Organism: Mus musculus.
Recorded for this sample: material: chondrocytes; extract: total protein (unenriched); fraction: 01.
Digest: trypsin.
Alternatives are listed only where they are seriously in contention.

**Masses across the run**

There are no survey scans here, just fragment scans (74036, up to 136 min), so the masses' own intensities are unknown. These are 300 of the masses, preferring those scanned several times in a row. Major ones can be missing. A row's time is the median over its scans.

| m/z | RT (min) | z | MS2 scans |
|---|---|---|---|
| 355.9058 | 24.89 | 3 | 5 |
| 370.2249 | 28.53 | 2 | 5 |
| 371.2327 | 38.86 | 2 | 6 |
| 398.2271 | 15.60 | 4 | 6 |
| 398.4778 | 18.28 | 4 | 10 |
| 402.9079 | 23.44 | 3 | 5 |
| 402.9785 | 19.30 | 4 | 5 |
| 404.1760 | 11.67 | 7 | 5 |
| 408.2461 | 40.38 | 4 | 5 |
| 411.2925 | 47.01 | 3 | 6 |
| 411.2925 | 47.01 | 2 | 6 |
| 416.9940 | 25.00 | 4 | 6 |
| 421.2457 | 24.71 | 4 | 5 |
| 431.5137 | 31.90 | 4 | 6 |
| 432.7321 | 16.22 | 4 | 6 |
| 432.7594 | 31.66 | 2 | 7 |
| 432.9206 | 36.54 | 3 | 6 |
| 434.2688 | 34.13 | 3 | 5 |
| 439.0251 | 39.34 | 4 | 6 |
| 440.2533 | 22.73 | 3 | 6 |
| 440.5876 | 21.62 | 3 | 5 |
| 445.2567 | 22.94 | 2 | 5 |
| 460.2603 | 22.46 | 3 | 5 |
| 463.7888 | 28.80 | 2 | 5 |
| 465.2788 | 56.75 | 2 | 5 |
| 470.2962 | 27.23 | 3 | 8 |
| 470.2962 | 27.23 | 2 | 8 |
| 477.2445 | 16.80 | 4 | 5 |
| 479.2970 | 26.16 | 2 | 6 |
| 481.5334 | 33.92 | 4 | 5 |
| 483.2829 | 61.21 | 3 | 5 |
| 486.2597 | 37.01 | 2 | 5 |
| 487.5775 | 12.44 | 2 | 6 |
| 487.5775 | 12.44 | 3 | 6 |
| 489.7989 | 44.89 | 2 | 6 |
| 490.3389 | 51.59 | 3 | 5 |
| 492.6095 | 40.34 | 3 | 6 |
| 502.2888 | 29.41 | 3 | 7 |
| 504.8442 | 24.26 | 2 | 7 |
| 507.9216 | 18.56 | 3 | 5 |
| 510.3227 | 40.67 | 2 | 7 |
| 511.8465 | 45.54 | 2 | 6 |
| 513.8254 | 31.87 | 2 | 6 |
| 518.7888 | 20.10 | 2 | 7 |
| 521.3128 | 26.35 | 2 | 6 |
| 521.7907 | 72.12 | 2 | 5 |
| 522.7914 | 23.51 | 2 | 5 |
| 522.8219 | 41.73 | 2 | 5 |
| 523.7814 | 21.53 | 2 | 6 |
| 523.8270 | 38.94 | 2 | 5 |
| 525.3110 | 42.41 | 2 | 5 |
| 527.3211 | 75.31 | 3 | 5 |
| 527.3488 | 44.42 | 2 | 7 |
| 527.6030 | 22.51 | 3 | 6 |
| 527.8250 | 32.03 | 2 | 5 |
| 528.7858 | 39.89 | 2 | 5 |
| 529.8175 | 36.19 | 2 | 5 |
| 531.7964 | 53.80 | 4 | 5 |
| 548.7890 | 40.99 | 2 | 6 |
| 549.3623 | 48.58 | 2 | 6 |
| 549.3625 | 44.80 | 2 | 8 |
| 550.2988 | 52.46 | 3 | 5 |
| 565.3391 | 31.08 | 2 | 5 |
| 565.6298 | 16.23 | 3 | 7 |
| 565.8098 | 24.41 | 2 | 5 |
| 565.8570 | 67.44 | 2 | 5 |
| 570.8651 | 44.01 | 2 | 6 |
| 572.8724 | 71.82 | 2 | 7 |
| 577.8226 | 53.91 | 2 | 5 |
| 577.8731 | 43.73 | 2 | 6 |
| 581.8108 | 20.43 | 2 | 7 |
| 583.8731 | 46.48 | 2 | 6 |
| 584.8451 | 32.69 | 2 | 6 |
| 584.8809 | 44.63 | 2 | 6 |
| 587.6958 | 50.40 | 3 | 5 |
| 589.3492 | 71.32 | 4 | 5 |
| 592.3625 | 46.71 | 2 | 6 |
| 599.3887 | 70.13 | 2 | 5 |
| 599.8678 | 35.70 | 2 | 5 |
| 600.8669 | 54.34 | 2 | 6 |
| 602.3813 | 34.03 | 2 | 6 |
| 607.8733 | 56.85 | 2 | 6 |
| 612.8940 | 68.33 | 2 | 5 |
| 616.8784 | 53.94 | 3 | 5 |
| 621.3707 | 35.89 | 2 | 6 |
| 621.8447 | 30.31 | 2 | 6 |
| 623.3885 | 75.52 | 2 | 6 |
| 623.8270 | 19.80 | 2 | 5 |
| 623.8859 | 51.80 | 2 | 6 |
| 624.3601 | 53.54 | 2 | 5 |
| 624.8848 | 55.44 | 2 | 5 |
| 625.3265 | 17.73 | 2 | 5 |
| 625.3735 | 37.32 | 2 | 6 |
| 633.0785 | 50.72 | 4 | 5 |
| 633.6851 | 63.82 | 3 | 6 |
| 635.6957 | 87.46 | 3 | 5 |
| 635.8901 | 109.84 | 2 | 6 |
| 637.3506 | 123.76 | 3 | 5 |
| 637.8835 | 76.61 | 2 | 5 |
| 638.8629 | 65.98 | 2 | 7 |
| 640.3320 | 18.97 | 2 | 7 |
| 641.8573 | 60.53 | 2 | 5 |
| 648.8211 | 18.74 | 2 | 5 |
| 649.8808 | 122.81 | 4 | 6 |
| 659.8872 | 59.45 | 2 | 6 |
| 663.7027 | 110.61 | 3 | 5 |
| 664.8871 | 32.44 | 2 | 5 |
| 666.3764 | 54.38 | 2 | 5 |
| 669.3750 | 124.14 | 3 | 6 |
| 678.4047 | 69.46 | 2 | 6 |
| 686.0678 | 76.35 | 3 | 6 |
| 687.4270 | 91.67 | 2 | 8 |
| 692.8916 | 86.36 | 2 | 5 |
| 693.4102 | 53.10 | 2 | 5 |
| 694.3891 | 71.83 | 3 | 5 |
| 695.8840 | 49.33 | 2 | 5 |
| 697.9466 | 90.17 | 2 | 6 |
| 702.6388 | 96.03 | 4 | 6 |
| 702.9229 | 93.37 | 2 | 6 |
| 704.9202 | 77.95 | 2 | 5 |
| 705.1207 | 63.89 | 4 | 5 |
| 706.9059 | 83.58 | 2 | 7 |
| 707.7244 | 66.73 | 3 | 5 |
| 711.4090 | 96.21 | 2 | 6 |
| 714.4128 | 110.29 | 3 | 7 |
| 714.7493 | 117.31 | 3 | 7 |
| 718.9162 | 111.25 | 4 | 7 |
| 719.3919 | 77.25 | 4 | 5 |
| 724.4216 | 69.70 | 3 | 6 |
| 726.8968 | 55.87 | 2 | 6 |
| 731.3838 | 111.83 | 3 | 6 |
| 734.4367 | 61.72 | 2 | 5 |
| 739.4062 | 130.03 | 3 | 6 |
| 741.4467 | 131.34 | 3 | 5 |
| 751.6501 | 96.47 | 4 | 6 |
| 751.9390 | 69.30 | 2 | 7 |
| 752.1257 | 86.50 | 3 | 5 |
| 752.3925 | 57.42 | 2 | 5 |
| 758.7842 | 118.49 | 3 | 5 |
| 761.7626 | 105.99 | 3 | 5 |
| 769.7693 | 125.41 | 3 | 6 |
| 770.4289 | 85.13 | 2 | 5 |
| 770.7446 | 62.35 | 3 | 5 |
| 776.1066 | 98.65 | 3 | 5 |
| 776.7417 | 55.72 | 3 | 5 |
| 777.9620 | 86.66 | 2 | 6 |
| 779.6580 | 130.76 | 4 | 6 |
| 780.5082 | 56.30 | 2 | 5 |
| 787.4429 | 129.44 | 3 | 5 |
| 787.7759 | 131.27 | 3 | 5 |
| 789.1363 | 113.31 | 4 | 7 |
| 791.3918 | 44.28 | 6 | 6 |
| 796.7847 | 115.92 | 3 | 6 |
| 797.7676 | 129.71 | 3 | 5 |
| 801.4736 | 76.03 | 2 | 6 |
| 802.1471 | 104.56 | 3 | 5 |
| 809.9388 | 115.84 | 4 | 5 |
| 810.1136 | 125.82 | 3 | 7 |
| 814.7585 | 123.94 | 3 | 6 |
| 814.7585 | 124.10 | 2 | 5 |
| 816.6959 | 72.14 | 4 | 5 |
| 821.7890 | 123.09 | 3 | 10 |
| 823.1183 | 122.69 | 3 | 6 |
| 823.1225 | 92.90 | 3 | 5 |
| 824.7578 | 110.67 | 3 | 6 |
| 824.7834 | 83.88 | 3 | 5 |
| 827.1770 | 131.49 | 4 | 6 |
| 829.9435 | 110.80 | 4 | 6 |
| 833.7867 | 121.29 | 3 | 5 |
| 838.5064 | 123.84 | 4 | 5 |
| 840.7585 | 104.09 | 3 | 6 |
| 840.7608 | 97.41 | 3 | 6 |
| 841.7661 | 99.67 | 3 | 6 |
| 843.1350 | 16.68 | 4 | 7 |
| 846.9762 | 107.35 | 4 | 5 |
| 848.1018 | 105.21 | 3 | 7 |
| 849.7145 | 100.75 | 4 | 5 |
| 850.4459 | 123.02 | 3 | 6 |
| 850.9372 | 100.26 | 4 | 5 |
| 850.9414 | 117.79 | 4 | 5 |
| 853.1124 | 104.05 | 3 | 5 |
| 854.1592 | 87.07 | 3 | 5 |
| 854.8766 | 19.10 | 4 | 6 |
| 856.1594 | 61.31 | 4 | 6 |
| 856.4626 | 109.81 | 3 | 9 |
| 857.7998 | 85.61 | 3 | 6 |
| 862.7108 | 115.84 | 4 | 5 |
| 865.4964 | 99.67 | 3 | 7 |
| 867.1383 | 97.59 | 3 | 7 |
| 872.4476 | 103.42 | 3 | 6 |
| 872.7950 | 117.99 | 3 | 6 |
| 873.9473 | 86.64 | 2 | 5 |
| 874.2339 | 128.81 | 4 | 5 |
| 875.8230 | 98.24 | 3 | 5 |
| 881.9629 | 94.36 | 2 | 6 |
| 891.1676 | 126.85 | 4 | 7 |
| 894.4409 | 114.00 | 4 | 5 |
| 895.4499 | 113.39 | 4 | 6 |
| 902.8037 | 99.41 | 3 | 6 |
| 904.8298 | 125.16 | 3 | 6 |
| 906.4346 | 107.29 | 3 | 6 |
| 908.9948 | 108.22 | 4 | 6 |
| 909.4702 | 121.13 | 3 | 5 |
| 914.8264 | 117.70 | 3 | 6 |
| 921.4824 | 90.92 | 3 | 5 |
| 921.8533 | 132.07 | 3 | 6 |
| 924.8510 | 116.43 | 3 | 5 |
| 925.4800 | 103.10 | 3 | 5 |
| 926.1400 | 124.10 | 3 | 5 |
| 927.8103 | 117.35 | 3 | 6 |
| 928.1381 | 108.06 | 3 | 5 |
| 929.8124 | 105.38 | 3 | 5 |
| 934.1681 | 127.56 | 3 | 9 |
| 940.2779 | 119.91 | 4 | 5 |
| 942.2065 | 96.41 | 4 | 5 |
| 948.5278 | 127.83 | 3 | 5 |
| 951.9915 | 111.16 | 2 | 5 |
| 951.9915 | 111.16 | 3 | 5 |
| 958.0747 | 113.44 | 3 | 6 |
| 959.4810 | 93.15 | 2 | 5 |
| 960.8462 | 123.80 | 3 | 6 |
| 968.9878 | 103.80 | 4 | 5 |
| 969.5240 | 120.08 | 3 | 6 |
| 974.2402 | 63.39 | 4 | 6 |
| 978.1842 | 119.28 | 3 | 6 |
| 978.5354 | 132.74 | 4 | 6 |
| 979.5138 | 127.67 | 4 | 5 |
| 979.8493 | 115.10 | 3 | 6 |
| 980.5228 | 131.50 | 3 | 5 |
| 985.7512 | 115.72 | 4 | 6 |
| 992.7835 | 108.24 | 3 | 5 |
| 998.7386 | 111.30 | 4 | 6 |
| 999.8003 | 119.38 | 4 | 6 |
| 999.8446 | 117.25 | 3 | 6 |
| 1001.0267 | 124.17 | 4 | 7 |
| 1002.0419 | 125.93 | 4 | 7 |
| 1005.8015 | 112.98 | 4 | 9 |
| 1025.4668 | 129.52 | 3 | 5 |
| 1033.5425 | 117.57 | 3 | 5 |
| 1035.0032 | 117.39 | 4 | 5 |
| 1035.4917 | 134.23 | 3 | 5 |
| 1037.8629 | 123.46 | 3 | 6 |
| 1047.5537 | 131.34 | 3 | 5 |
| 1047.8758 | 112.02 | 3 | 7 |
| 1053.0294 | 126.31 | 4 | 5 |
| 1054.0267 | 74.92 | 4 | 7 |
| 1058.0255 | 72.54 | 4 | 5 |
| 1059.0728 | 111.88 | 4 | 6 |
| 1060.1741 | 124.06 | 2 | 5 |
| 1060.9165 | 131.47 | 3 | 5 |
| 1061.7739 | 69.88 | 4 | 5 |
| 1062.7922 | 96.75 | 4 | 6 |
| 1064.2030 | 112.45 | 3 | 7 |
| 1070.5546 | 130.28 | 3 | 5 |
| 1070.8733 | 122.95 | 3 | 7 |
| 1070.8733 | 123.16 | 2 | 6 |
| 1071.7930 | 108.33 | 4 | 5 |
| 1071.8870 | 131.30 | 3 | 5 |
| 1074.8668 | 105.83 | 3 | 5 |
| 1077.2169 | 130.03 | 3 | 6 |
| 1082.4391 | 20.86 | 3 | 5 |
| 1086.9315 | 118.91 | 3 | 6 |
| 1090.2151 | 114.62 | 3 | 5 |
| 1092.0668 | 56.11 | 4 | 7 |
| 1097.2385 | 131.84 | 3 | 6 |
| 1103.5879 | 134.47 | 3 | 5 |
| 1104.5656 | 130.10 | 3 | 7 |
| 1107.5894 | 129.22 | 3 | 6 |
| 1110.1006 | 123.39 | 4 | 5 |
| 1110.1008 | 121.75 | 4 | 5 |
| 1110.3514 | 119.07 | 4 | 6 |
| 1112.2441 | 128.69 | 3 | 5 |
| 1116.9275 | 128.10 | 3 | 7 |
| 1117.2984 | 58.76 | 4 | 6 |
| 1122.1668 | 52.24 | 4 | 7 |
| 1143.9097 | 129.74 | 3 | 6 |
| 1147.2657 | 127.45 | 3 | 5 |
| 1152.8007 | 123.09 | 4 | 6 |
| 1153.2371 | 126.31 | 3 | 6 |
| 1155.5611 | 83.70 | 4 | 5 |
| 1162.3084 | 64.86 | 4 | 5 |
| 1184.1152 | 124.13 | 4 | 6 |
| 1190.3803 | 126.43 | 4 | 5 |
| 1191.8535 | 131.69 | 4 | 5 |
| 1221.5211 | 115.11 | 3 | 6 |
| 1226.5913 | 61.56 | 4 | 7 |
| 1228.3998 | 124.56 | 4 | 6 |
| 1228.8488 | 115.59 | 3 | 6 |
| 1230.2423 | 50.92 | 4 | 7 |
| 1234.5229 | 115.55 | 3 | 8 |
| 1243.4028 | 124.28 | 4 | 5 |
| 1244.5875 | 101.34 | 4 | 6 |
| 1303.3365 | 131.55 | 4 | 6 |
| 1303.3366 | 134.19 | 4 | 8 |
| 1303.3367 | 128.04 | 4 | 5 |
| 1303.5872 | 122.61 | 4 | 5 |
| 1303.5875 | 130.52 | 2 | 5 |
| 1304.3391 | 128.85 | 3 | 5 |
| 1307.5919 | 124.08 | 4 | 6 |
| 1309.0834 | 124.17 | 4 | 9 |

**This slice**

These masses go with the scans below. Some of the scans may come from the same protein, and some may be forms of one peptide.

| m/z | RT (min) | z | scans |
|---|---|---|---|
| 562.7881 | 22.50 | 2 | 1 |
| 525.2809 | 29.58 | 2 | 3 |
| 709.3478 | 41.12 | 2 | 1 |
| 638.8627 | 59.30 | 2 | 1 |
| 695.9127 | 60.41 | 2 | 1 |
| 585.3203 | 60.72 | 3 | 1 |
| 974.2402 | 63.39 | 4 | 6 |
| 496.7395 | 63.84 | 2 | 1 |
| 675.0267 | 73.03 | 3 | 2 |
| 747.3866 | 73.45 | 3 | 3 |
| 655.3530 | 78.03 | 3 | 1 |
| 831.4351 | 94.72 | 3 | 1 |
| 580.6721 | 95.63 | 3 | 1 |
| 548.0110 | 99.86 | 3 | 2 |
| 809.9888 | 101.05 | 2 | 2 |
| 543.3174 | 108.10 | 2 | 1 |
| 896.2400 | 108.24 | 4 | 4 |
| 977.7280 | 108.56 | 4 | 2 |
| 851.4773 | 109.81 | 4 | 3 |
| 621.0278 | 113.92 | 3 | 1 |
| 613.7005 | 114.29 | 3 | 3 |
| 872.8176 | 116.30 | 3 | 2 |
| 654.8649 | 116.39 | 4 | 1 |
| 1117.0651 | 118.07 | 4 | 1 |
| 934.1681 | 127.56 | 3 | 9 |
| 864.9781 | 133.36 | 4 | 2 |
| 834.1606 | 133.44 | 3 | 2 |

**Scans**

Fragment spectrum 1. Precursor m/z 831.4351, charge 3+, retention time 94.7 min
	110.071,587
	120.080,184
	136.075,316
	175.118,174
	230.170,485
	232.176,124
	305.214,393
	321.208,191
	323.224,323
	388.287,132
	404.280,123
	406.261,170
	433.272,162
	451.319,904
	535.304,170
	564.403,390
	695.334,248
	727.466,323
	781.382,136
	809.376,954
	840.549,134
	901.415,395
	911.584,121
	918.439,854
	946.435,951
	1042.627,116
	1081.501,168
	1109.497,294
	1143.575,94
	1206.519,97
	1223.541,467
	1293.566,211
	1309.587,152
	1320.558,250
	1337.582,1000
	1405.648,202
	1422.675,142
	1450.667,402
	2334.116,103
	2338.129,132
Top hit: (tmtpro)-TEC(cam)NHYNNIMALYLK(tmtpro)
Confidence in the match: 0.99
Competing matches: nothing close
Source protein: DNA damage-binding protein 1 (Ddb1, Q3U1J4)
Fragment annotation:
- H immonium, 110.071
- Y immonium, 136.075
- whole tag, 305.214
- b1, 406.261
- y1, 451.319
- b2, 535.304
- y2, 564.403
- b3, 695.334
- y3, 727.466
- a4, 781.382
- b4, 809.376
- y4, 840.549
- y5, 911.584
- a5, 918.439
- b5, 946.435
- y6, 1042.627
- a6, 1081.501
- b6, 1109.497
- b7-NH3, 1206.519
- b7, 1223.541
- a8, 1309.587
- b8-NH3, 1320.558
- b8, 1337.582
- a9, 1422.675
- b9, 1450.667

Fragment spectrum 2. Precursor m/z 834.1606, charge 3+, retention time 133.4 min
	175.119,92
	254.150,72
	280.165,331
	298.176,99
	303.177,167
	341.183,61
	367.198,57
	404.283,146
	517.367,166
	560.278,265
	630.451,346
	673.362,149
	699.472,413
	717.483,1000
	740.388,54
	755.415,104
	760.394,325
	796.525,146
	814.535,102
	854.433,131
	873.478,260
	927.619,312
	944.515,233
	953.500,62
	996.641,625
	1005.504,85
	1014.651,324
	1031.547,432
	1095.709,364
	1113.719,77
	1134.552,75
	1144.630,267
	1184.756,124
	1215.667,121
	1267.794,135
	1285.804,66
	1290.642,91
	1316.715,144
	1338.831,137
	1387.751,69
Top hit: (tmtpro)-VLLSPLSVATALSALSLGAEQR
Confidence in the match: 0.99
Competing matches: nothing close
Source protein: Pigment epithelium-derived factor (SERPINF1, Q95121, Bos taurus), a common contaminant
Fragment annotation:
- y1, 175.119
- int(LSP-H2O), 280.165
- int(LSP), 298.176
- y2, 303.177
- b1, 404.283
- b2, 517.367
- y5, 560.278
- b3, 630.451
- y6, 673.362
- b4-H2O, 699.472
- b4, 717.483
- y7, 760.394
- b5-H2O, 796.525
- b5, 814.535
- y8, 873.478
- b6, 927.619
- y9, 944.515
- b7-H2O, 996.641
- b7, 1014.651
- y10, 1031.547
- b8-H2O, 1095.709
- b8, 1113.719
- y11, 1144.630
- b9, 1184.756
- y12, 1215.667
- b10-H2O, 1267.794
- b10, 1285.804
- y13, 1316.715
- b11-H2O, 1338.831
- y14, 1387.751

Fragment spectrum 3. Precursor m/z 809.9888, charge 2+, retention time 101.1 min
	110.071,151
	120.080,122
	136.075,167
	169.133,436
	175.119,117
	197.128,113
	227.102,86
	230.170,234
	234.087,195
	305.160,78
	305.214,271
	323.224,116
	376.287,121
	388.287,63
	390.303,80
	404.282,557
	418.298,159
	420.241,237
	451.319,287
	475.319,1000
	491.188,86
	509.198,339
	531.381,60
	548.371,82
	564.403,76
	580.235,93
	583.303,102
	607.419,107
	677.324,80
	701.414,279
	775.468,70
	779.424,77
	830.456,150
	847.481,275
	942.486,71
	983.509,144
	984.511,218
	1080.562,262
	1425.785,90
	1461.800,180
Top hit: (tmtpro)-DYPVYLLK(tmtpro)
Confidence in the match: 0.90
Competing matches: nothing close
Source protein: Conserved oligomeric Golgi complex subunit 3 (Cog3, Q8CI04)
Fragment annotation:
- Y immonium, 136.075
- whole tag, 305.214
- b1, 420.241
- y1, 451.319
- y2, 564.403
- b2, 583.303
- b4, 779.424
- b5, 942.486

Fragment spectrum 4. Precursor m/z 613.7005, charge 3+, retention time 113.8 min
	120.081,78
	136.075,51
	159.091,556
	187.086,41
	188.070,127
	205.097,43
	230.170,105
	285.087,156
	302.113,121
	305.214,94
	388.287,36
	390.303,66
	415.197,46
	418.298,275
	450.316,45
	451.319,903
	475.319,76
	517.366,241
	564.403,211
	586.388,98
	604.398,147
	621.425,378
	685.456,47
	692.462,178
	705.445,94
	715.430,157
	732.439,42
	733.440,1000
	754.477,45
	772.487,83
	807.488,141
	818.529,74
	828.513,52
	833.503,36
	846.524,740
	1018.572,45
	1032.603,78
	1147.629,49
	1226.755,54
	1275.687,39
Top hit: (tmtpro)-LVSELWDAGIK(tmtpro)
Confidence in the match: 0.99
Competing matches: nothing close
Source protein: Histidine--tRNA ligase, cytoplasmic (Hars1, Q61035)
Fragment annotation:
- W immonium, 159.091
- int(WD), 302.113
- whole tag, 305.214
- a1, 390.303
- int(LWD), 415.197
- b1, 418.298
- y1, 451.319
- b2, 517.366
- y2, 564.403
- b3-H2O, 586.388
- b3, 604.398
- y3, 621.425
- y4, 692.462
- a4, 705.445
- b4-H2O, 715.430
- b4, 733.440
- y5, 807.488
- a5, 818.529
- b5-H2O, 828.513
- b5, 846.524
- b6, 1032.603
- b7, 1147.629
- b9, 1275.687

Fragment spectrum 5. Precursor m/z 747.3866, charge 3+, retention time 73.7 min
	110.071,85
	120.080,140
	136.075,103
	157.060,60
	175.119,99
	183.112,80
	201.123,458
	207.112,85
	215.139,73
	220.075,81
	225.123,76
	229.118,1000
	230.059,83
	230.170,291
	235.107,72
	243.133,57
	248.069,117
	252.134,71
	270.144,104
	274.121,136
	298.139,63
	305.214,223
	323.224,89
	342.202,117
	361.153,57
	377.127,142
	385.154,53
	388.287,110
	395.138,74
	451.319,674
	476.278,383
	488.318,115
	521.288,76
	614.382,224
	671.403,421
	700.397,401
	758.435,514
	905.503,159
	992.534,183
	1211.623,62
Top hit: (tmtpro)-GNPASSNPPAEVDPDTVLR
Confidence in the match: 0.90
Competing matches: nothing close
Source protein: Polymerase delta-interacting protein 3 (Poldip3, Q8BG81)
Fragment annotation:
- y1, 175.119
- whole tag, 305.214
- b2, 476.278
- y4, 488.318
- y6, 700.397
- y11, 1211.623

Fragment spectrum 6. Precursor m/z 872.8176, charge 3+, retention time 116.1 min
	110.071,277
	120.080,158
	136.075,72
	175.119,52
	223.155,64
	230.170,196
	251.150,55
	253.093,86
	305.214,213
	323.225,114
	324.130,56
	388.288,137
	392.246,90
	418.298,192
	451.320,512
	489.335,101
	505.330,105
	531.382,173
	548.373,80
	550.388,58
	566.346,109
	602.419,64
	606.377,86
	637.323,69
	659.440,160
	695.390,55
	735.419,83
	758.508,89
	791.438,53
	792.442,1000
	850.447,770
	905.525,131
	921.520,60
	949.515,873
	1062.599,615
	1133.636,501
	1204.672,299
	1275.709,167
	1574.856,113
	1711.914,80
Top hit: (tmtpro)-SLTEDVLAAALADHLPEDK(tmtpro)
Confidence in the match: 0.99
Competing matches: nothing close
Source protein: GPI-anchor transamidase component PIGS (Pigs, Q6PD26)
Fragment annotation:
- H immonium, 110.071
- int(HL-CO), 223.155
- int(HL), 251.150
- int(DH), 253.093
- whole tag, 305.214
- int(ADH), 324.130
- b1, 392.246
- y1, 451.320
- b2, 505.330
- y2, 566.346
- b3, 606.377
- y3, 695.390
- b4, 735.419
- y4, 792.442
- b5, 850.447
- y5, 905.525
- a6, 921.520
- b6, 949.515
- b7, 1062.599
- b8, 1133.636
- b9, 1204.672
- b10, 1275.709
- b13, 1574.856
- b14, 1711.914

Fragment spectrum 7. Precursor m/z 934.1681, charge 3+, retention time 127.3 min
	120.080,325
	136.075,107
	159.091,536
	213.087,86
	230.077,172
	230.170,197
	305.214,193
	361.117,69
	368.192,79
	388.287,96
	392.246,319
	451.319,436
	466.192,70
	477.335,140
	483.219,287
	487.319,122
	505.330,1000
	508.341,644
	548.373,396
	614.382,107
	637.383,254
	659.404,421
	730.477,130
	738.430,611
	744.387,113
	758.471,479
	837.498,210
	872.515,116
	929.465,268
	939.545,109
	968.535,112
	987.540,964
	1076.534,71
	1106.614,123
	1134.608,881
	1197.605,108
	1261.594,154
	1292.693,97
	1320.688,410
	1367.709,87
Top hit: (tmtpro)-SLPGVNDFWLGINDMVTEGK(tmtpro)
Confidence in the match: 0.99
Competing matches: nothing close
Source protein: C-type lectin domain family 3 member A (Clec3a, Q9EPW4)
Fragment annotation:
- F immonium, 120.080
- W immonium, 159.091
- int(ND), 230.077
- whole tag, 305.214
- int(NDM), 361.117
- int(PGVN), 368.192
- b1, 392.246
- y1, 451.319
- a2, 477.335
- int(PGVND), 483.219
- b2-H2O, 487.319
- b2, 505.330
- y2, 508.341
- y3, 637.383
- b4, 659.404
- a5, 730.477
- y4, 738.430
- b5, 758.471
- y5, 837.498
- b6, 872.515
- y6, 968.535
- b7, 987.540
- a8, 1106.614
- b8, 1134.608
- y8, 1197.605
- y9-H2O, 1292.693
- b9, 1320.688
- y10, 1367.709

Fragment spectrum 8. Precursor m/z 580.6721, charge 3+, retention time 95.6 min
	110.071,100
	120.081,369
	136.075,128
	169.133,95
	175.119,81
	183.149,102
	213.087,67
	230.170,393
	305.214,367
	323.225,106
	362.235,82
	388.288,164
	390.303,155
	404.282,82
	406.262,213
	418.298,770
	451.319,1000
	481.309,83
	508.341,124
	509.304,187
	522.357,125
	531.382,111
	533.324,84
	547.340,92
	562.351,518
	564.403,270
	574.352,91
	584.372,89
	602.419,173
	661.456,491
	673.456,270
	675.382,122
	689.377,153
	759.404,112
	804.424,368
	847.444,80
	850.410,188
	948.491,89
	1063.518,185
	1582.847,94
Top hit: (tmtpro)-LPC(cam)EFGAPLK(tmtpro)
Confidence in the match: 0.99
Competing matches: nothing close
Source protein: Ras and Rab interactor 2 (Rin2, Q9D684)
Fragment annotation:
- F immonium, 120.081
- whole tag, 305.214
- a1, 390.303
- b1, 418.298
- y1, 451.319
- y2, 564.403
- y3, 661.456
- b3, 675.382
- b4, 804.424

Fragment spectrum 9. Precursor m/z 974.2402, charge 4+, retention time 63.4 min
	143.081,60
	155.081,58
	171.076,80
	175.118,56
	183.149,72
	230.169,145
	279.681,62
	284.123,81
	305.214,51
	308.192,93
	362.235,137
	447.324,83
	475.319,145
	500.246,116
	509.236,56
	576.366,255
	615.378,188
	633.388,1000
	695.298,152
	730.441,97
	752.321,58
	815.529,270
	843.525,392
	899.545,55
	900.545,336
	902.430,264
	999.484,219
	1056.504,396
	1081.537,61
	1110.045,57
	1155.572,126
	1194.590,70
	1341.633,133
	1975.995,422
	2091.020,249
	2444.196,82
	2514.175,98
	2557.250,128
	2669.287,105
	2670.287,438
Top hit: unassigned

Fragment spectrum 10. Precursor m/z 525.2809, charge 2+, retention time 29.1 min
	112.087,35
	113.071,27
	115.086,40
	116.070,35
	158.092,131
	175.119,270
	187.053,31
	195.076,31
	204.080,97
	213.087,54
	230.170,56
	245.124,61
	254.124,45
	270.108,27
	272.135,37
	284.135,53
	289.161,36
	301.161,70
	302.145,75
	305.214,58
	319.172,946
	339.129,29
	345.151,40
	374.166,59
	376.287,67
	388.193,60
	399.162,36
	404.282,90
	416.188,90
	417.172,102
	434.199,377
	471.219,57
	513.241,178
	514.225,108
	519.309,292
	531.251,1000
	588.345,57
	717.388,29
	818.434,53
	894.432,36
Top hit: (tmtpro)-VDPN(deam)GSR
Confidence in the match: 0.99
Competing matches: nothing close
Source protein: DNA damage-binding protein 1 (Ddb1, Q3U1J4)
Fragment annotation:
- R-NH3 immonium, 112.087
- y1-NH3, 158.092
- y1, 175.119
- int(DP), 213.087
- y2-NH3, 245.124
- int(PN(deam)G), 270.108
- y3-H2O, 301.161
- y3-NH3, 302.145
- whole tag, 305.214
- y3, 319.172
- a1, 376.287
- b1, 404.282
- y4-H2O, 416.188
- y4-NH3, 417.172
- y4, 434.199
- y5-H2O, 513.241
- y5-NH3, 514.225
- b2, 519.309
- y5, 531.251

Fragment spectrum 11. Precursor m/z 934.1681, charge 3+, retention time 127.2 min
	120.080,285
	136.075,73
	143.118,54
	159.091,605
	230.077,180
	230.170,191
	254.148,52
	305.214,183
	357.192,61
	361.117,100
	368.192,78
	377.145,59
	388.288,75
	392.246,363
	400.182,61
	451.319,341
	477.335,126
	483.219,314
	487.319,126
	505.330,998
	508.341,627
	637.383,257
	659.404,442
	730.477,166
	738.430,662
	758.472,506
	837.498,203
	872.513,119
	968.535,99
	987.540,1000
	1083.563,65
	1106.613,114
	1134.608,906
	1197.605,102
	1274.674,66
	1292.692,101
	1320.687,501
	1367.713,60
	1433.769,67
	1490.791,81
The same precursor as scan 7 and at about the same time. The peaks in common include scan 7's y1, y2, y3, y4, y5, y6, y8 and y10.
Top hit: (tmtpro)-SLPGVNDFWLGINDMVTEGK(tmtpro)
Confidence in the match: 0.99
Competing matches: nothing close
Source protein: C-type lectin domain family 3 member A (Clec3a, Q9EPW4)
Fragment annotation:
- F immonium, 120.080
- W immonium, 159.091
- int(ND), 230.077
- int(PGV), 254.148
- whole tag, 305.214
- int(WLG), 357.192
- int(NDM), 361.117
- int(PGVN), 368.192
- int(NDF), 377.145
- b1, 392.246
- int(GIND), 400.182
- y1, 451.319
- a2, 477.335
- int(PGVND), 483.219
- b2-H2O, 487.319
- b2, 505.330
- y2, 508.341
- y3, 637.383
- b4, 659.404
- a5, 730.477
- y4, 738.430
- b5, 758.472
- y5, 837.498
- b6, 872.513
- y6, 968.535
- b7, 987.540
- y7, 1083.563
- a8, 1106.613
- b8, 1134.608
- y8, 1197.605
- y9-H2O, 1292.692
- b9, 1320.687
- y10, 1367.713
- b10, 1433.769
- b11, 1490.791

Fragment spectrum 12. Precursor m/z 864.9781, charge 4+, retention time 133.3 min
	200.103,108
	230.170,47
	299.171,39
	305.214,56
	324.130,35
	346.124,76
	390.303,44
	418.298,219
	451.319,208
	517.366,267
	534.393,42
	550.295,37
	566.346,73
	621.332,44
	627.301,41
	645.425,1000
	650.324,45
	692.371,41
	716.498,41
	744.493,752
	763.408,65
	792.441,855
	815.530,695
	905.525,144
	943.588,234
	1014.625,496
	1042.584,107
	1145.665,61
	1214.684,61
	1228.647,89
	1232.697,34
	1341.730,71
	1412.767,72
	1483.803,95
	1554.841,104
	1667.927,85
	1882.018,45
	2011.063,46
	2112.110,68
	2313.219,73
Against scan 6, this peptide measures about 840.45 Da heavier. The peaks in common include scan 6's y1, y2, y4 and y5. Moved by the same mass: scan 6's b1 to 1232.697 (b9 here).
Top hit: (tmtpro)-IVQVAQAMSLTEDVLAAALADHLPEDK(tmtpro)
Confidence in the match: 0.99
Competing matches: nothing close
Source protein: GPI-anchor transamidase component PIGS (Pigs, Q6PD26)
Fragment annotation:
- int(AQ), 200.103
- int(QVA), 299.171
- whole tag, 305.214
- int(ADH), 324.130
- int(TED), 346.124
- a1, 390.303
- b1, 418.298
- y1, 451.319
- b2, 517.366
- y2, 566.346
- b3, 645.425
- a4, 716.498
- b4, 744.493
- y4, 792.441
- b5, 815.530
- y5, 905.525
- b6, 943.588
- b7, 1014.625
- y6, 1042.584
- b8, 1145.665
- b9-H2O, 1214.684
- y8, 1228.647
- b9, 1232.697
- y9, 1341.730
- y10, 1412.767
- y11, 1483.803
- y12, 1554.841
- y13, 1667.927
- y15, 1882.018
- y16, 2011.063
- y17, 2112.110

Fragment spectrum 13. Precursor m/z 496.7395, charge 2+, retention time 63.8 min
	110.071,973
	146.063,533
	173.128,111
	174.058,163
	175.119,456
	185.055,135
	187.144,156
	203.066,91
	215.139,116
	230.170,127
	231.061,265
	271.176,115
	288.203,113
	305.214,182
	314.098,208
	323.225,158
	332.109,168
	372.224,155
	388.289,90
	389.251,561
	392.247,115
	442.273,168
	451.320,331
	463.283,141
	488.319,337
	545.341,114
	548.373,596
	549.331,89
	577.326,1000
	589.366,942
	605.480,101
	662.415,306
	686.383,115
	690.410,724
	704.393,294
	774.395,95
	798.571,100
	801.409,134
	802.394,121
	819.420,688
Top hit: (ac)-MDESSILR
Confidence in the match: 0.85
Competing matches: nothing close
Source protein: non-specific serine/threonine protein kinase (Mast4, A0A668KMA1)
Fragment annotation:
- a1, 146.063
- b1, 174.058
- y1, 175.119
- y2-NH3, 271.176
- y2, 288.203
- int(DES-H2O), 314.098
- int(DES), 332.109
- y4, 488.319
- y6-H2O, 686.383
- y6, 704.393
- y7-H2O, 801.409
- y7-NH3, 802.394
- y7, 819.420

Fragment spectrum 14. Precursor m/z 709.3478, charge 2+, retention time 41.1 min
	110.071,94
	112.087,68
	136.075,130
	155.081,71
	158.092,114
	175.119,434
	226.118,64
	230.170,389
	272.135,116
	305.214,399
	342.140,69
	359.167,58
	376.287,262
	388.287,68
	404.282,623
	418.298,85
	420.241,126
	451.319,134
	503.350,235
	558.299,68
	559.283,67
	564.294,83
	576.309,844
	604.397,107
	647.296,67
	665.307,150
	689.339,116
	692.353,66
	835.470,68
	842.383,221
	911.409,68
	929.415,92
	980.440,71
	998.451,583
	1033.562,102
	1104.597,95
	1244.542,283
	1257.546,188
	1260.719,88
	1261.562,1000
Top hit: (tmtpro)-DSGYDSLSNR
Confidence in the match: 0.99
Competing matches: nothing close
Source protein: Ras and Rab interactor 2 (Rin2, Q9D684)
Fragment annotation:
- R-NH3 immonium, 112.087
- Y immonium, 136.075
- y1-NH3, 158.092
- y1, 175.119
- y2-NH3, 272.135
- whole tag, 305.214
- y3-NH3, 359.167
- b1, 420.241
- y5-H2O, 558.299
- y5-NH3, 559.283
- b3, 564.294
- y5, 576.309
- b5, 842.383
- b6, 929.415
- y9-H2O, 980.440
- y9, 998.451

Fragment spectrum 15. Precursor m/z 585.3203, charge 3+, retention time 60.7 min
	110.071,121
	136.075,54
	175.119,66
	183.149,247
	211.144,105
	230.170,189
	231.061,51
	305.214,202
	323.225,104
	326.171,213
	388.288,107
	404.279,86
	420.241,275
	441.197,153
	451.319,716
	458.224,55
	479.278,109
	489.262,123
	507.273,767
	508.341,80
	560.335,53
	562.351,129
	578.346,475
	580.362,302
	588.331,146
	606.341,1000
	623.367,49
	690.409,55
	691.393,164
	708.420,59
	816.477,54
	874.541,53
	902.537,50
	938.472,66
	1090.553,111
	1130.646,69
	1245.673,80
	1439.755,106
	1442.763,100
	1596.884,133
Top hit: (tmtpro)-DSVPLDDQEK(tmtpro)
Confidence in the match: 0.99
Competing matches: nothing close
Source protein: GPI-anchor transamidase component PIGS (Pigs, Q6PD26)
Fragment annotation:
- int(PL-CO), 183.149
- int(PL), 211.144
- int(DD), 231.061
- whole tag, 305.214
- int(PLD), 326.171
- b1, 420.241
- int(PLDD), 441.197
- y1, 451.319
- a2, 479.278
- b2-H2O, 489.262
- b2, 507.273
- y2-H2O, 562.351
- a3, 578.346
- y2, 580.362
- b3-H2O, 588.331
- b3, 606.341
- y3-H2O, 690.409
- y3-NH3, 691.393
- y3, 708.420
- b5, 816.477
- y5, 938.472
Apparently also in the isolation window: (tmtpro)-RLAQELDDGK(tmtpro)/3 at m/z 585.01, with y2 508.341, y3 623.367, b5 902.537, b7 1130.646, b8 1245.673

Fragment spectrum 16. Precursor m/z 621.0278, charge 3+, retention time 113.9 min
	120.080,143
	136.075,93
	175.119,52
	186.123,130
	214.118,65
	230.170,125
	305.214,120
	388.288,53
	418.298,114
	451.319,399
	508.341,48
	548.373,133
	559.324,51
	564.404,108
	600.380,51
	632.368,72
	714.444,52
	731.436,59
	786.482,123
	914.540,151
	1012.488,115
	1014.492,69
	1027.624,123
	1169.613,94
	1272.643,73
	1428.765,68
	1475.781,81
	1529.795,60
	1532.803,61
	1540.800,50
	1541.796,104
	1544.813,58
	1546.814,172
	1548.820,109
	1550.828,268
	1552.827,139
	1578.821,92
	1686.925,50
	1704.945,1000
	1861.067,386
Top hit: (tmtpro)-LVSELWDAGIK(tmtpro) + a sodium ion in place of a proton (+21.982 Da) (site open)
Confidence in the match: 0.40
Competing matches: nothing close
Source protein: Histidine--tRNA ligase, cytoplasmic (Hars1, Q61035), if the peptide is right
Fragment annotation:
- whole tag, 305.214
- b1, 418.298
- y1, 451.319
- y2, 564.404
- b7, 1169.613
- parent, 1861.067

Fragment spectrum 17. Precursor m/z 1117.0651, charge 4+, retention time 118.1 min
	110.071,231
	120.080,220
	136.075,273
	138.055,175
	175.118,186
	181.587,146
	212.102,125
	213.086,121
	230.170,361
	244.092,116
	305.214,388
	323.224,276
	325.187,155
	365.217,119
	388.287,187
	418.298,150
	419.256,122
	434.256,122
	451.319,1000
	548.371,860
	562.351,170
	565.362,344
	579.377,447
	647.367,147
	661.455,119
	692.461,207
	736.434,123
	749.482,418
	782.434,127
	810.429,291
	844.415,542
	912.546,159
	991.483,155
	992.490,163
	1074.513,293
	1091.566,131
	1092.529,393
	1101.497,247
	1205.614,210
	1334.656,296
Top hit: (tmtpro)-EVNYMC(cam)PLNSDGYPDSLALANNSTLTIGTIDEIQK(tmtpro)
Confidence in the match: 0.60
Competing matches: nothing close
Source protein: DNA damage-binding protein 1 (Ddb1, Q3U1J4), if the peptide is right
Fragment annotation:
- Y immonium, 136.075
- whole tag, 305.214
- int(PLN), 325.187
- b1, 434.256
- y1, 451.319
- y2-NH3, 562.351
- y2, 579.377
- b3, 647.367
- y3, 692.461
- a4, 782.434
- b4, 810.429
- b6, 1101.497

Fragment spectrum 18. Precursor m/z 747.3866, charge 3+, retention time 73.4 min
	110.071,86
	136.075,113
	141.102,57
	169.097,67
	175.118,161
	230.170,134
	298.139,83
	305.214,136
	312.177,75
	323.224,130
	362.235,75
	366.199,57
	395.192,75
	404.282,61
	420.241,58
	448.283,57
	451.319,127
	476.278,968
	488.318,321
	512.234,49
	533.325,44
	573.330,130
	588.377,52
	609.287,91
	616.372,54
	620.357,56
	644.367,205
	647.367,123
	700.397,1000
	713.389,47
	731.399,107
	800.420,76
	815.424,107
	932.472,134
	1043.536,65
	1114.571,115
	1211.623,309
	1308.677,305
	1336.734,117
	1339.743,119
Same precursor as scan 5 and at about the same time. Recurring here: that scan's b2, y1, y4, y6 and y11.
Top hit: (tmtpro)-GNPASSNPPAEVDPDTVLR
Confidence in the match: 0.99
Competing matches: nothing close
Source protein: Polymerase delta-interacting protein 3 (Poldip3, Q8BG81)
Fragment annotation:
- int(PA-CO), 141.102
- int(PA), 169.097
- y1, 175.118
- int(PAE), 298.139
- whole tag, 305.214
- b1, 362.235
- int(PPAE), 395.192
- a2, 448.283
- b2, 476.278
- y4, 488.318
- int(PAEVD), 512.234
- b3, 573.330
- int(PPAEVD), 609.287
- a4, 616.372
- b4, 644.367
- y6, 700.397
- b5-H2O, 713.389
- b5, 731.399
- b6-H2O, 800.420
- y7, 815.424
- b7, 932.472
- y9, 1043.536
- y10, 1114.571
- y11, 1211.623
- y12, 1308.677

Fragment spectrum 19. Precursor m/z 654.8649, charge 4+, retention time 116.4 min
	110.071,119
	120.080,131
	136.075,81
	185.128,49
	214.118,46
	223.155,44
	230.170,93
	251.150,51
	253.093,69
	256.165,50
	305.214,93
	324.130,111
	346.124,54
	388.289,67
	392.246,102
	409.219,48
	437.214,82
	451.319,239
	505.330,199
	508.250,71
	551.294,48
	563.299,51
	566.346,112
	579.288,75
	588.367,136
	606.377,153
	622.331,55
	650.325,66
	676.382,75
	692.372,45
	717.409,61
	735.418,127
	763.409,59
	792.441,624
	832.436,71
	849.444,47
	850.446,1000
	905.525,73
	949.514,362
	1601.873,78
Same neutral mass as scan 6, at another charge and at about the same time. Shared peaks include scan 6's b3, b4, b5, b6, y1, y2, y4 and y5.
Top hit: (tmtpro)-SLTEDVLAAALADHLPEDK(tmtpro)
Confidence in the match: 0.99
Competing matches: nothing close
Source protein: GPI-anchor transamidase component PIGS (Pigs, Q6PD26)
Fragment annotation:
- H immonium, 110.071
- int(LA), 185.128
- int(AAA), 214.118
- int(HL-CO), 223.155
- int(HL), 251.150
- int(DH), 253.093
- int(LAA), 256.165
- whole tag, 305.214
- int(ADH), 324.130
- int(TED), 346.124
- b1, 392.246
- int(LADH), 437.214
- y1, 451.319
- b2, 505.330
- y2, 566.346
- b3-H2O, 588.367
- b3, 606.377
- b4-H2O, 717.409
- b4, 735.418
- y4, 792.441
- b5-H2O, 832.436
- b5, 850.446
- y5, 905.525
- b6, 949.514

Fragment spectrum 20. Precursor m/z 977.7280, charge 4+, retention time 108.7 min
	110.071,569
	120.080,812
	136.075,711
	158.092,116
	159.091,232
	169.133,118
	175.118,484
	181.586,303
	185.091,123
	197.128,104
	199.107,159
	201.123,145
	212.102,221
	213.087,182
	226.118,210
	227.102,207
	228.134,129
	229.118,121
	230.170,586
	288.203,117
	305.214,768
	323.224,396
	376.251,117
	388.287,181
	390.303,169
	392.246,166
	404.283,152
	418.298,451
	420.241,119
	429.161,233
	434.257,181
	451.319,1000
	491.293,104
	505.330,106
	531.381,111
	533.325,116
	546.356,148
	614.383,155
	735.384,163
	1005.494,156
Top hit: (tmtpro)-SIDDTSNFDDFPESDILQPVPNTTEPDYK(tmtpro)
Confidence in the match: 0.60
Competing matches: nothing close
Source protein: Serine/threonine-protein kinase 38-like (Stk38l, Q7TSE6), if the peptide is right
Fragment annotation:
- F immonium, 120.080
- Y immonium, 136.075
- whole tag, 305.214
- b1, 392.246
- int(PESD), 429.161
- y1, 451.319
- b2, 505.330
- y2, 614.383
- b4, 735.384

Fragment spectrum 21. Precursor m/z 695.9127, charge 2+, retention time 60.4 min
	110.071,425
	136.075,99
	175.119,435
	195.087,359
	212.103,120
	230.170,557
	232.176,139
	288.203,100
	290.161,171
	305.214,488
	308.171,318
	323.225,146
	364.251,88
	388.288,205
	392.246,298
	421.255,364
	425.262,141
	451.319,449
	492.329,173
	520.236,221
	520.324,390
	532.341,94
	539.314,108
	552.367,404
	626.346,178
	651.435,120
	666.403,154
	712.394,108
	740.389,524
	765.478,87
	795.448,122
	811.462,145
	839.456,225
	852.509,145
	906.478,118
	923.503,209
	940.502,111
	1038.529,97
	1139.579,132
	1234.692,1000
Top hit: (tmtpro)-SFSNVTK(tmtpro)
Confidence in the match: 0.99
Competing matches: nothing close
Source protein: Activating signal cointegrator 1 complex subunit 3 (Ascc3, E9PZJ8)
Fragment annotation:
- whole tag, 305.214
- a1, 364.251
- b1, 392.246
- y1, 451.319
- b2, 539.314
- y2, 552.367
- b3, 626.346
- y3, 651.435
- a4, 712.394
- b4, 740.389
- y4, 765.478
- a5, 811.462
- b5, 839.456
- y5, 852.509
- b6, 940.502

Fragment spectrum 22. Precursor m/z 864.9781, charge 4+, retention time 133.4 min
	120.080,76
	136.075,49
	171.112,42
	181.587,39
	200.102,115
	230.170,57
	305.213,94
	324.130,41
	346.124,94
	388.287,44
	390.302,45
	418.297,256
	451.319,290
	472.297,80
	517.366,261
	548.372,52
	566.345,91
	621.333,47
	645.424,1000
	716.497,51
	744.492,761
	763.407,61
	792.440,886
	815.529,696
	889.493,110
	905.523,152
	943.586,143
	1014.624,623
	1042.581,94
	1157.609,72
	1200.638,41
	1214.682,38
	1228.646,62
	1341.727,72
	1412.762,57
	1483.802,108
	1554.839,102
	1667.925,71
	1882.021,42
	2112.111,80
The same precursor as scan 12 and at about the same time. Shared peaks include that scan's y8, y9, y10, y11, y12, y13, y15 and y17.
Top hit: (tmtpro)-IVQVAQAMSLTEDVLAAALADHLPEDK(tmtpro)
Confidence in the match: 0.99
Competing matches: nothing close
Source protein: GPI-anchor transamidase component PIGS (Pigs, Q6PD26)
Fragment annotation:
- int(VA), 171.112
- int(AQ), 200.102
- whole tag, 305.213
- int(ADH), 324.130
- int(TED), 346.124
- a1, 390.302
- b1, 418.297
- y1, 451.319
- b2, 517.366
- y2, 566.345
- b3, 645.424
- a4, 716.497
- b4, 744.492
- y4, 792.440
- b5, 815.529
- y5, 905.523
- b6, 943.586
- b7, 1014.624
- y6, 1042.581
- y7, 1157.609
- b9-H2O, 1214.682
- y8, 1228.646
- y9, 1341.727
- y10, 1412.762
- y11, 1483.802
- y12, 1554.839
- y13, 1667.925
- y15, 1882.021
- y17, 2112.111

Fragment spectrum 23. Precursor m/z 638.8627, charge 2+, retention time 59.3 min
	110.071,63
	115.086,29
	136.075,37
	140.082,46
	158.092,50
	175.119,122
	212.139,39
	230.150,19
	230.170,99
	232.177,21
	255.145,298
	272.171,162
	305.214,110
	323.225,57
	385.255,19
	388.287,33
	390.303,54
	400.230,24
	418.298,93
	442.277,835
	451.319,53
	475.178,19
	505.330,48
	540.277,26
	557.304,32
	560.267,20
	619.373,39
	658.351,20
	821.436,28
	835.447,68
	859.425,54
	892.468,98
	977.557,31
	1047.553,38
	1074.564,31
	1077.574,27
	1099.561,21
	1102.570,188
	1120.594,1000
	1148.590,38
Top hit: (tmtpro)-LSNTDGLPR
Confidence in the match: 0.99
Competing matches: nothing close
Source protein: Alpha-mannosidase 2C1 (Man2c1, Q91W89)
Fragment annotation:
- y1-NH3, 158.092
- y1, 175.119
- y2-NH3, 255.145
- y2, 272.171
- whole tag, 305.214
- y3, 385.255
- a1, 390.303
- b1, 418.298
- y4, 442.277
- b2, 505.330
- y5-NH3, 540.277
- y5, 557.304
- b3, 619.373
- y6, 658.351
- b5, 835.447
- y8, 859.425
- b6, 892.468

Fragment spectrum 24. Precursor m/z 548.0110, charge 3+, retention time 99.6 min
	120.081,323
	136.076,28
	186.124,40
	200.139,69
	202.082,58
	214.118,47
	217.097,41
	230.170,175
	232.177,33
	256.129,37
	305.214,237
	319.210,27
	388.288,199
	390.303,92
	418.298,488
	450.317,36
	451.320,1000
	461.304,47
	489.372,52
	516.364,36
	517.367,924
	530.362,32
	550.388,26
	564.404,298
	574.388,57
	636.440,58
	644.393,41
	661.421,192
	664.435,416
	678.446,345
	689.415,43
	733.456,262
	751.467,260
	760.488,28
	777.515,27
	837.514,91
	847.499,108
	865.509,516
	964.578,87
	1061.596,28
Top hit: (tmtpro)-LVFSNVNLK(tmtpro)
Confidence in the match: 0.99
Competing matches: nothing close
Source protein: DNA damage-binding protein 1 (Ddb1, Q3U1J4)
Fragment annotation:
- F immonium, 120.081
- int(NV-CO), 186.124
- int(SN), 202.082
- int(NV), 214.118
- whole tag, 305.214
- a1, 390.303
- b1, 418.298
- y1, 451.320
- a2, 489.372
- b2, 517.367
- y2, 564.404
- a3, 636.440
- y3-NH3, 661.421
- b3, 664.435
- y3, 678.446
- b4-H2O, 733.456
- b4, 751.467
- y4-NH3, 760.488
- y4, 777.515
- a5, 837.514
- b5-H2O, 847.499
- b5, 865.509
- b6, 964.578
- b7-NH3, 1061.596

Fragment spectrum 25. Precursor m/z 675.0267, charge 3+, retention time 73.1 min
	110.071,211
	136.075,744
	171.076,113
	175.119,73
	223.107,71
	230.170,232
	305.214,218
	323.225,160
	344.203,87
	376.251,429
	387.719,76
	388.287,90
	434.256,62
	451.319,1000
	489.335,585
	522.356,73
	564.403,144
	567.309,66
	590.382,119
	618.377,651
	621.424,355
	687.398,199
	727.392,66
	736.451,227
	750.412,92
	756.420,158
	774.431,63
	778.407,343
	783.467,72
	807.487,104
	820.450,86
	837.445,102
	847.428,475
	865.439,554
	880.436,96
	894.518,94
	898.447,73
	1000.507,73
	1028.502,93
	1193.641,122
Top hit: (tmtpro)-AIEC(cam)SYTSADGLK(tmtpro)
Confidence in the match: 0.99
Competing matches: nothing close
Source protein: 7-dehydrocholesterol reductase (Dhcr7, O88455)
Fragment annotation:
- Y immonium, 136.075
- whole tag, 305.214
- b1, 376.251
- y1, 451.319
- b2, 489.335
- y2, 564.403
- a3, 590.382
- b3, 618.377
- y3, 621.424
- y4, 736.451
- a4, 750.412
- b4, 778.407
- y5, 807.487
- a5, 837.445
- b5-H2O, 847.428
- b5, 865.439
- y6, 894.518
- a6, 1000.507
- b6, 1028.502

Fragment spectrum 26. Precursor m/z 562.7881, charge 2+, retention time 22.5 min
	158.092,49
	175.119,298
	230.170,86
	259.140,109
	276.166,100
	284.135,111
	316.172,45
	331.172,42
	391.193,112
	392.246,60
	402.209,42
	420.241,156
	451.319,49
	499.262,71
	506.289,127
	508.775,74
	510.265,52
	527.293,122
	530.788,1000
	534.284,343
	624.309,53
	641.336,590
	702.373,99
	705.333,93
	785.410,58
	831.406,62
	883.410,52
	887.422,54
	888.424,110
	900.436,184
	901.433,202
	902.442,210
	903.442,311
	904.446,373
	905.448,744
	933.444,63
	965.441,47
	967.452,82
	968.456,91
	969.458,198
Top hit: (tmtpro)-DNPAM(ox)TR
Confidence in the match: 0.99
Competing matches: nothing close
Source protein: Histidine--tRNA ligase, cytoplasmic (Hars1, Q61035)
Fragment annotation:
- y1-NH3, 158.092
- y1, 175.119
- y2-NH3, 259.140
- y2, 276.166
- a1, 392.246
- b1, 420.241
- a2, 506.289
- y5-CH4SO, 527.293
- parent-CH4SO^2, 530.788
- b2, 534.284
- y6-CH4SO, 641.336
- b4, 702.373
- y6, 705.333
- b5-CH4SO, 785.410

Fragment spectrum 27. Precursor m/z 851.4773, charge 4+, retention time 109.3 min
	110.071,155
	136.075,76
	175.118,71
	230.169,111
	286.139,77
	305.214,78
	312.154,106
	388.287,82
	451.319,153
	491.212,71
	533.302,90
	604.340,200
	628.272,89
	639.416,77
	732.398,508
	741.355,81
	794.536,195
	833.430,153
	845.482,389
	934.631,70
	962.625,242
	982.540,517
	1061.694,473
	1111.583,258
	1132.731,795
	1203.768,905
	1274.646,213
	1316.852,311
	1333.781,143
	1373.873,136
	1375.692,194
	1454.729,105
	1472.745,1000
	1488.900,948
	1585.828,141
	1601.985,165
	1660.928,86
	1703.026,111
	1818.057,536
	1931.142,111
Top hit: (tmtpro)-GK(tmtpro)PAVAALGDLTDLPTYEHIQAALSSR
Confidence in the match: 0.99
Competing matches: nothing close
Source protein: Mitochondrial-processing peptidase subunit alpha (Pmpca, Q9DC61)
Fragment annotation:
- H immonium, 110.071
- Y immonium, 136.075
- y1, 175.118
- int(LGD), 286.139
- whole tag, 305.214
- int(PTYE), 491.212
- y5, 533.302
- y6, 604.340
- int(PTYEH), 628.272
- y7, 732.398
- int(PTYEHI), 741.355
- b2, 794.536
- y8, 845.482
- a4, 934.631
- b4, 962.625
- y9, 982.540
- b5, 1061.694
- y10, 1111.583
- b6, 1132.731
- b7, 1203.768
- y11, 1274.646
- b8, 1316.852
- b9, 1373.873
- y12, 1375.692
- y13-H2O, 1454.729
- y13, 1472.745
- b10, 1488.900
- y14, 1585.828
- b11, 1601.985
- b12, 1703.026
- b13, 1818.057
- b14, 1931.142

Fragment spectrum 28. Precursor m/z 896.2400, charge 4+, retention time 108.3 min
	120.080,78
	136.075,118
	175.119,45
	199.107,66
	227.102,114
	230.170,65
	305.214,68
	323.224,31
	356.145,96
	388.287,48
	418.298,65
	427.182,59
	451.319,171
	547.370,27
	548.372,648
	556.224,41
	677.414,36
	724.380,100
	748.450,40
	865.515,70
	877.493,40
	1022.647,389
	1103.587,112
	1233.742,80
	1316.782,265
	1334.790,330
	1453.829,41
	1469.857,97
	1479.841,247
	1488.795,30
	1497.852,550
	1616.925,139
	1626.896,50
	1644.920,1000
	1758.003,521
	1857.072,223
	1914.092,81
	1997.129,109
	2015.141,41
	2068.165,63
Top hit: (tmtpro)-LGK(tmtpro)DPNTYFIVGTAMVYPEEAEPK(tmtpro)
Confidence in the match: 0.99
Competing matches: nothing close
Source protein: DNA damage-binding protein 1 (Ddb1, Q3U1J4)
Fragment annotation:
- F immonium, 120.080
- Y immonium, 136.075
- int(PE-CO), 199.107
- int(PE), 227.102
- whole tag, 305.214
- int(PEE), 356.145
- b1, 418.298
- int(PEEA), 427.182
- y1, 451.319
- y2, 548.372
- int(PEEAE), 556.224
- y3, 677.414
- y4, 748.450
- y5, 877.493
- b4, 1022.647
- y7, 1103.587
- b6, 1233.742
- b7-H2O, 1316.782
- b7, 1334.790
- a8, 1469.857
- b8-H2O, 1479.841
- b8, 1497.852
- a9, 1616.925
- b9-H2O, 1626.896
- b9, 1644.920
- b10, 1758.003
- b11, 1857.072
- b12, 1914.092
- b13-H2O, 1997.129
- b13, 2015.141
- b14-H2O, 2068.165

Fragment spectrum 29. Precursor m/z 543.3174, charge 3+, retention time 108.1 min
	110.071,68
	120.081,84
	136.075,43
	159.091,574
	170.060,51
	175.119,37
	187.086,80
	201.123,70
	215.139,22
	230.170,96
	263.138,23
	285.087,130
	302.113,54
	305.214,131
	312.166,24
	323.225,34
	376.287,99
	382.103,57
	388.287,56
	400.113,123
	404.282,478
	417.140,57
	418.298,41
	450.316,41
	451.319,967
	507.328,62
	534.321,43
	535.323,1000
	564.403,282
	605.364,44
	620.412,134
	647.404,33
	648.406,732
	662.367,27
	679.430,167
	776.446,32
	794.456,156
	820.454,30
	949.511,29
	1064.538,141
Top hit: (tmtpro)-VMIWDDLK(tmtpro)
Confidence in the match: 0.99
Competing matches: nothing close
Source protein: WD repeat domain phosphoinositide-interacting protein 3 (Wdr45b, Q9CR39)
Fragment annotation:
- W immonium, 159.091
- int(WD), 302.113
- whole tag, 305.214
- a1, 376.287
- b1, 404.282
- int(WDD), 417.140
- y1, 451.319
- a2, 507.328
- b2, 535.323
- y2, 564.403
- a3, 620.412
- b3, 648.406
- y3, 679.430
- y4-H2O, 776.446
- y4, 794.456
- b5, 949.511
- b6, 1064.538

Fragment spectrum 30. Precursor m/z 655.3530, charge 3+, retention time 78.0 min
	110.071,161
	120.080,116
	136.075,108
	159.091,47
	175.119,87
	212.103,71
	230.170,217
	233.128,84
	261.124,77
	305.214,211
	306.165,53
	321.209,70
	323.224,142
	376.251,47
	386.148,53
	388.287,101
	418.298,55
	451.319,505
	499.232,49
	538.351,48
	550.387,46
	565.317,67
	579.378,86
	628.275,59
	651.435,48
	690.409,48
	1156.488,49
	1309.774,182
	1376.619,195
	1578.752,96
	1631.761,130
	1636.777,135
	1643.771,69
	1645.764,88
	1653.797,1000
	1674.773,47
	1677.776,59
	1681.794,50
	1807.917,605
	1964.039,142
Top hit: (tmtpro)-ASAEQIEEEVTK(tmtpro) and a sodium ion in place of a proton (+21.982 Da), position not fixed by the fragments
Confidence in the match: 0.30
Competing matches: nothing close
Source protein: Histidine--tRNA ligase, cytoplasmic (Hars1, Q61035), if the peptide is right
Fragment annotation:
- whole tag, 305.214
- b1, 376.251
- y1, 451.319
- y3, 651.435
- parent, 1964.039

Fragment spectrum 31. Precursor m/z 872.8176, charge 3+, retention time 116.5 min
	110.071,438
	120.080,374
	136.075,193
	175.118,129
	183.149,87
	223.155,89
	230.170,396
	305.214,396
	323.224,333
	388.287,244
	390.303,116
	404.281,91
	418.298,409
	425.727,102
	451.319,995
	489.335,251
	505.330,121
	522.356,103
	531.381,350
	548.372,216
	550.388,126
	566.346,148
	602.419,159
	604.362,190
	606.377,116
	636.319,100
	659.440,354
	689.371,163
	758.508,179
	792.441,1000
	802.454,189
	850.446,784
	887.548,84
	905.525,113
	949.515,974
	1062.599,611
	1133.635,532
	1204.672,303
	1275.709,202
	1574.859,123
Same precursor as scan 6 and at about the same time. Shared peaks include scan 6's b8, b9, b10, b13, y1, y2, y4 and y5.
Top hit: (tmtpro)-SLTEDVLAAALADHLPEDK(tmtpro)
Confidence in the match: 0.98
Competing matches: nothing close
Source protein: GPI-anchor transamidase component PIGS (Pigs, Q6PD26)
Fragment annotation:
- H immonium, 110.071
- whole tag, 305.214
- y1, 451.319
- b2, 505.330
- y2, 566.346
- b3, 606.377
- y4, 792.441
- b5, 850.446
- y5, 905.525
- b6, 949.515
- b7, 1062.599
- b8, 1133.635
- b9, 1204.672
- b10, 1275.709
- b13, 1574.859

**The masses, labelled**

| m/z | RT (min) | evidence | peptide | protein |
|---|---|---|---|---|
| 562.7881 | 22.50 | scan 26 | (tmtpro)-DNPAM(ox)TR | Hars1 |
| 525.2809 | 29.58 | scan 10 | (tmtpro)-VDPN(deam)GSR | Ddb1 |
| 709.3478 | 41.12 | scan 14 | (tmtpro)-DSGYDSLSNR | Rin2 |
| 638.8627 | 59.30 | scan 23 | (tmtpro)-LSNTDGLPR | Man2c1 |
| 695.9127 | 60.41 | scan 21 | (tmtpro)-SFSNVTK(tmtpro) | Ascc3 |
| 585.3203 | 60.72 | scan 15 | (tmtpro)-DSVPLDDQEK(tmtpro) | Pigs |
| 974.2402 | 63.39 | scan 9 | unknown | - |
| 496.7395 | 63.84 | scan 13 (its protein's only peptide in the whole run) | (ac)-MDESSILR | Mast4 (rests on one peptide) |
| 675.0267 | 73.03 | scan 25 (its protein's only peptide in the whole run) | (tmtpro)-AIEC(cam)SYTSADGLK(tmtpro) | Dhcr7 (rests on one peptide) |
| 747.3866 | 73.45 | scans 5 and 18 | (tmtpro)-GNPASSNPPAEVDPDTVLR | Poldip3 |
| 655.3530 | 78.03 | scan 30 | (tmtpro)-ASAEQIEEEVTK(tmtpro) with a sodium ion in place of a proton (+21.982 Da); the site is not settled (only a guess) | Hars1, if the peptide is right |
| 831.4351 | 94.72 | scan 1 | (tmtpro)-TEC(cam)NHYNNIMALYLK(tmtpro) | Ddb1 |
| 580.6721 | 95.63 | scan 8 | (tmtpro)-LPC(cam)EFGAPLK(tmtpro) | Rin2 |
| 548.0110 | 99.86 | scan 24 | (tmtpro)-LVFSNVNLK(tmtpro) | Ddb1 |
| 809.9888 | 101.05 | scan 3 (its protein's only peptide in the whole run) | (tmtpro)-DYPVYLLK(tmtpro) | Cog3 (rests on one peptide) |
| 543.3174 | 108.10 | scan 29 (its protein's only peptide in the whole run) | (tmtpro)-VMIWDDLK(tmtpro) | Wdr45b (rests on one peptide) |
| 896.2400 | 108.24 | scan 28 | (tmtpro)-LGK(tmtpro)DPNTYFIVGTAMVYPEEAEPK(tmtpro) | Ddb1 |
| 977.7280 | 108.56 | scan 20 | (tmtpro)-SIDDTSNFDDFPESDILQPVPNTTEPDYK(tmtpro) (uncertain) | Stk38l, if the peptide is right |
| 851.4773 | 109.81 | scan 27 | (tmtpro)-GK(tmtpro)PAVAALGDLTDLPTYEHIQAALSSR | Pmpca |
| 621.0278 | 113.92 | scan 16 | (tmtpro)-LVSELWDAGIK(tmtpro) plus a sodium ion in place of a proton (+21.982 Da), site not determined (only a guess) | Hars1, if the peptide is right |
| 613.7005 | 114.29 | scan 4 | (tmtpro)-LVSELWDAGIK(tmtpro) | Hars1 |
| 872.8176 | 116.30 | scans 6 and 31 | (tmtpro)-SLTEDVLAAALADHLPEDK(tmtpro) | Pigs |
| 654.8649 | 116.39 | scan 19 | (tmtpro)-SLTEDVLAAALADHLPEDK(tmtpro) | Pigs |
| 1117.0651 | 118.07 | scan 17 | (tmtpro)-EVNYMC(cam)PLNSDGYPDSLALANNSTLTIGTIDEIQK(tmtpro) (uncertain) | Ddb1, if the peptide is right |
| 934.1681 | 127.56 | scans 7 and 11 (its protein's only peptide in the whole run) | (tmtpro)-SLPGVNDFWLGINDMVTEGK(tmtpro) | Clec3a (rests on one peptide) |
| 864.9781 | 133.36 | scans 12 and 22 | (tmtpro)-IVQVAQAMSLTEDVLAAALADHLPEDK(tmtpro) | Pigs |
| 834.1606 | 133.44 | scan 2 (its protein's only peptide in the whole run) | (tmtpro)-VLLSPLSVATALSALSLGAEQR | SERPINF1 of Bos taurus, a contaminant (rests on one peptide) |

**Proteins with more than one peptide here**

- Scans 1, 10, 24 and 28: 4 peptides of DNA damage-binding protein 1 (Ddb1, Q3U1J4). These scans cover residues 264-270, 666-674, 821-844 and 901-915 of its 1140 residues. Scan 17 may belong here too.
- Scans 4 and 26: 2 peptides of Histidine--tRNA ligase, cytoplasmic (Hars1, Q61035). These scans cover residues 159-165 and 427-437 of its 509 residues. Scans 16 and 30 may belong here too.
- Scans 6, 12, 15, 19, 22 and 31: 3 peptides of GPI-anchor transamidase component PIGS (Pigs, Q6PD26). These scans cover residues 72-81 and 186-212 of its 555 residues.
- Scans 8 and 14: 2 peptides of Ras and Rab interactor 2 (Rin2, Q9D684). These scans cover residues 74-83 and 136-145 of its 903 residues.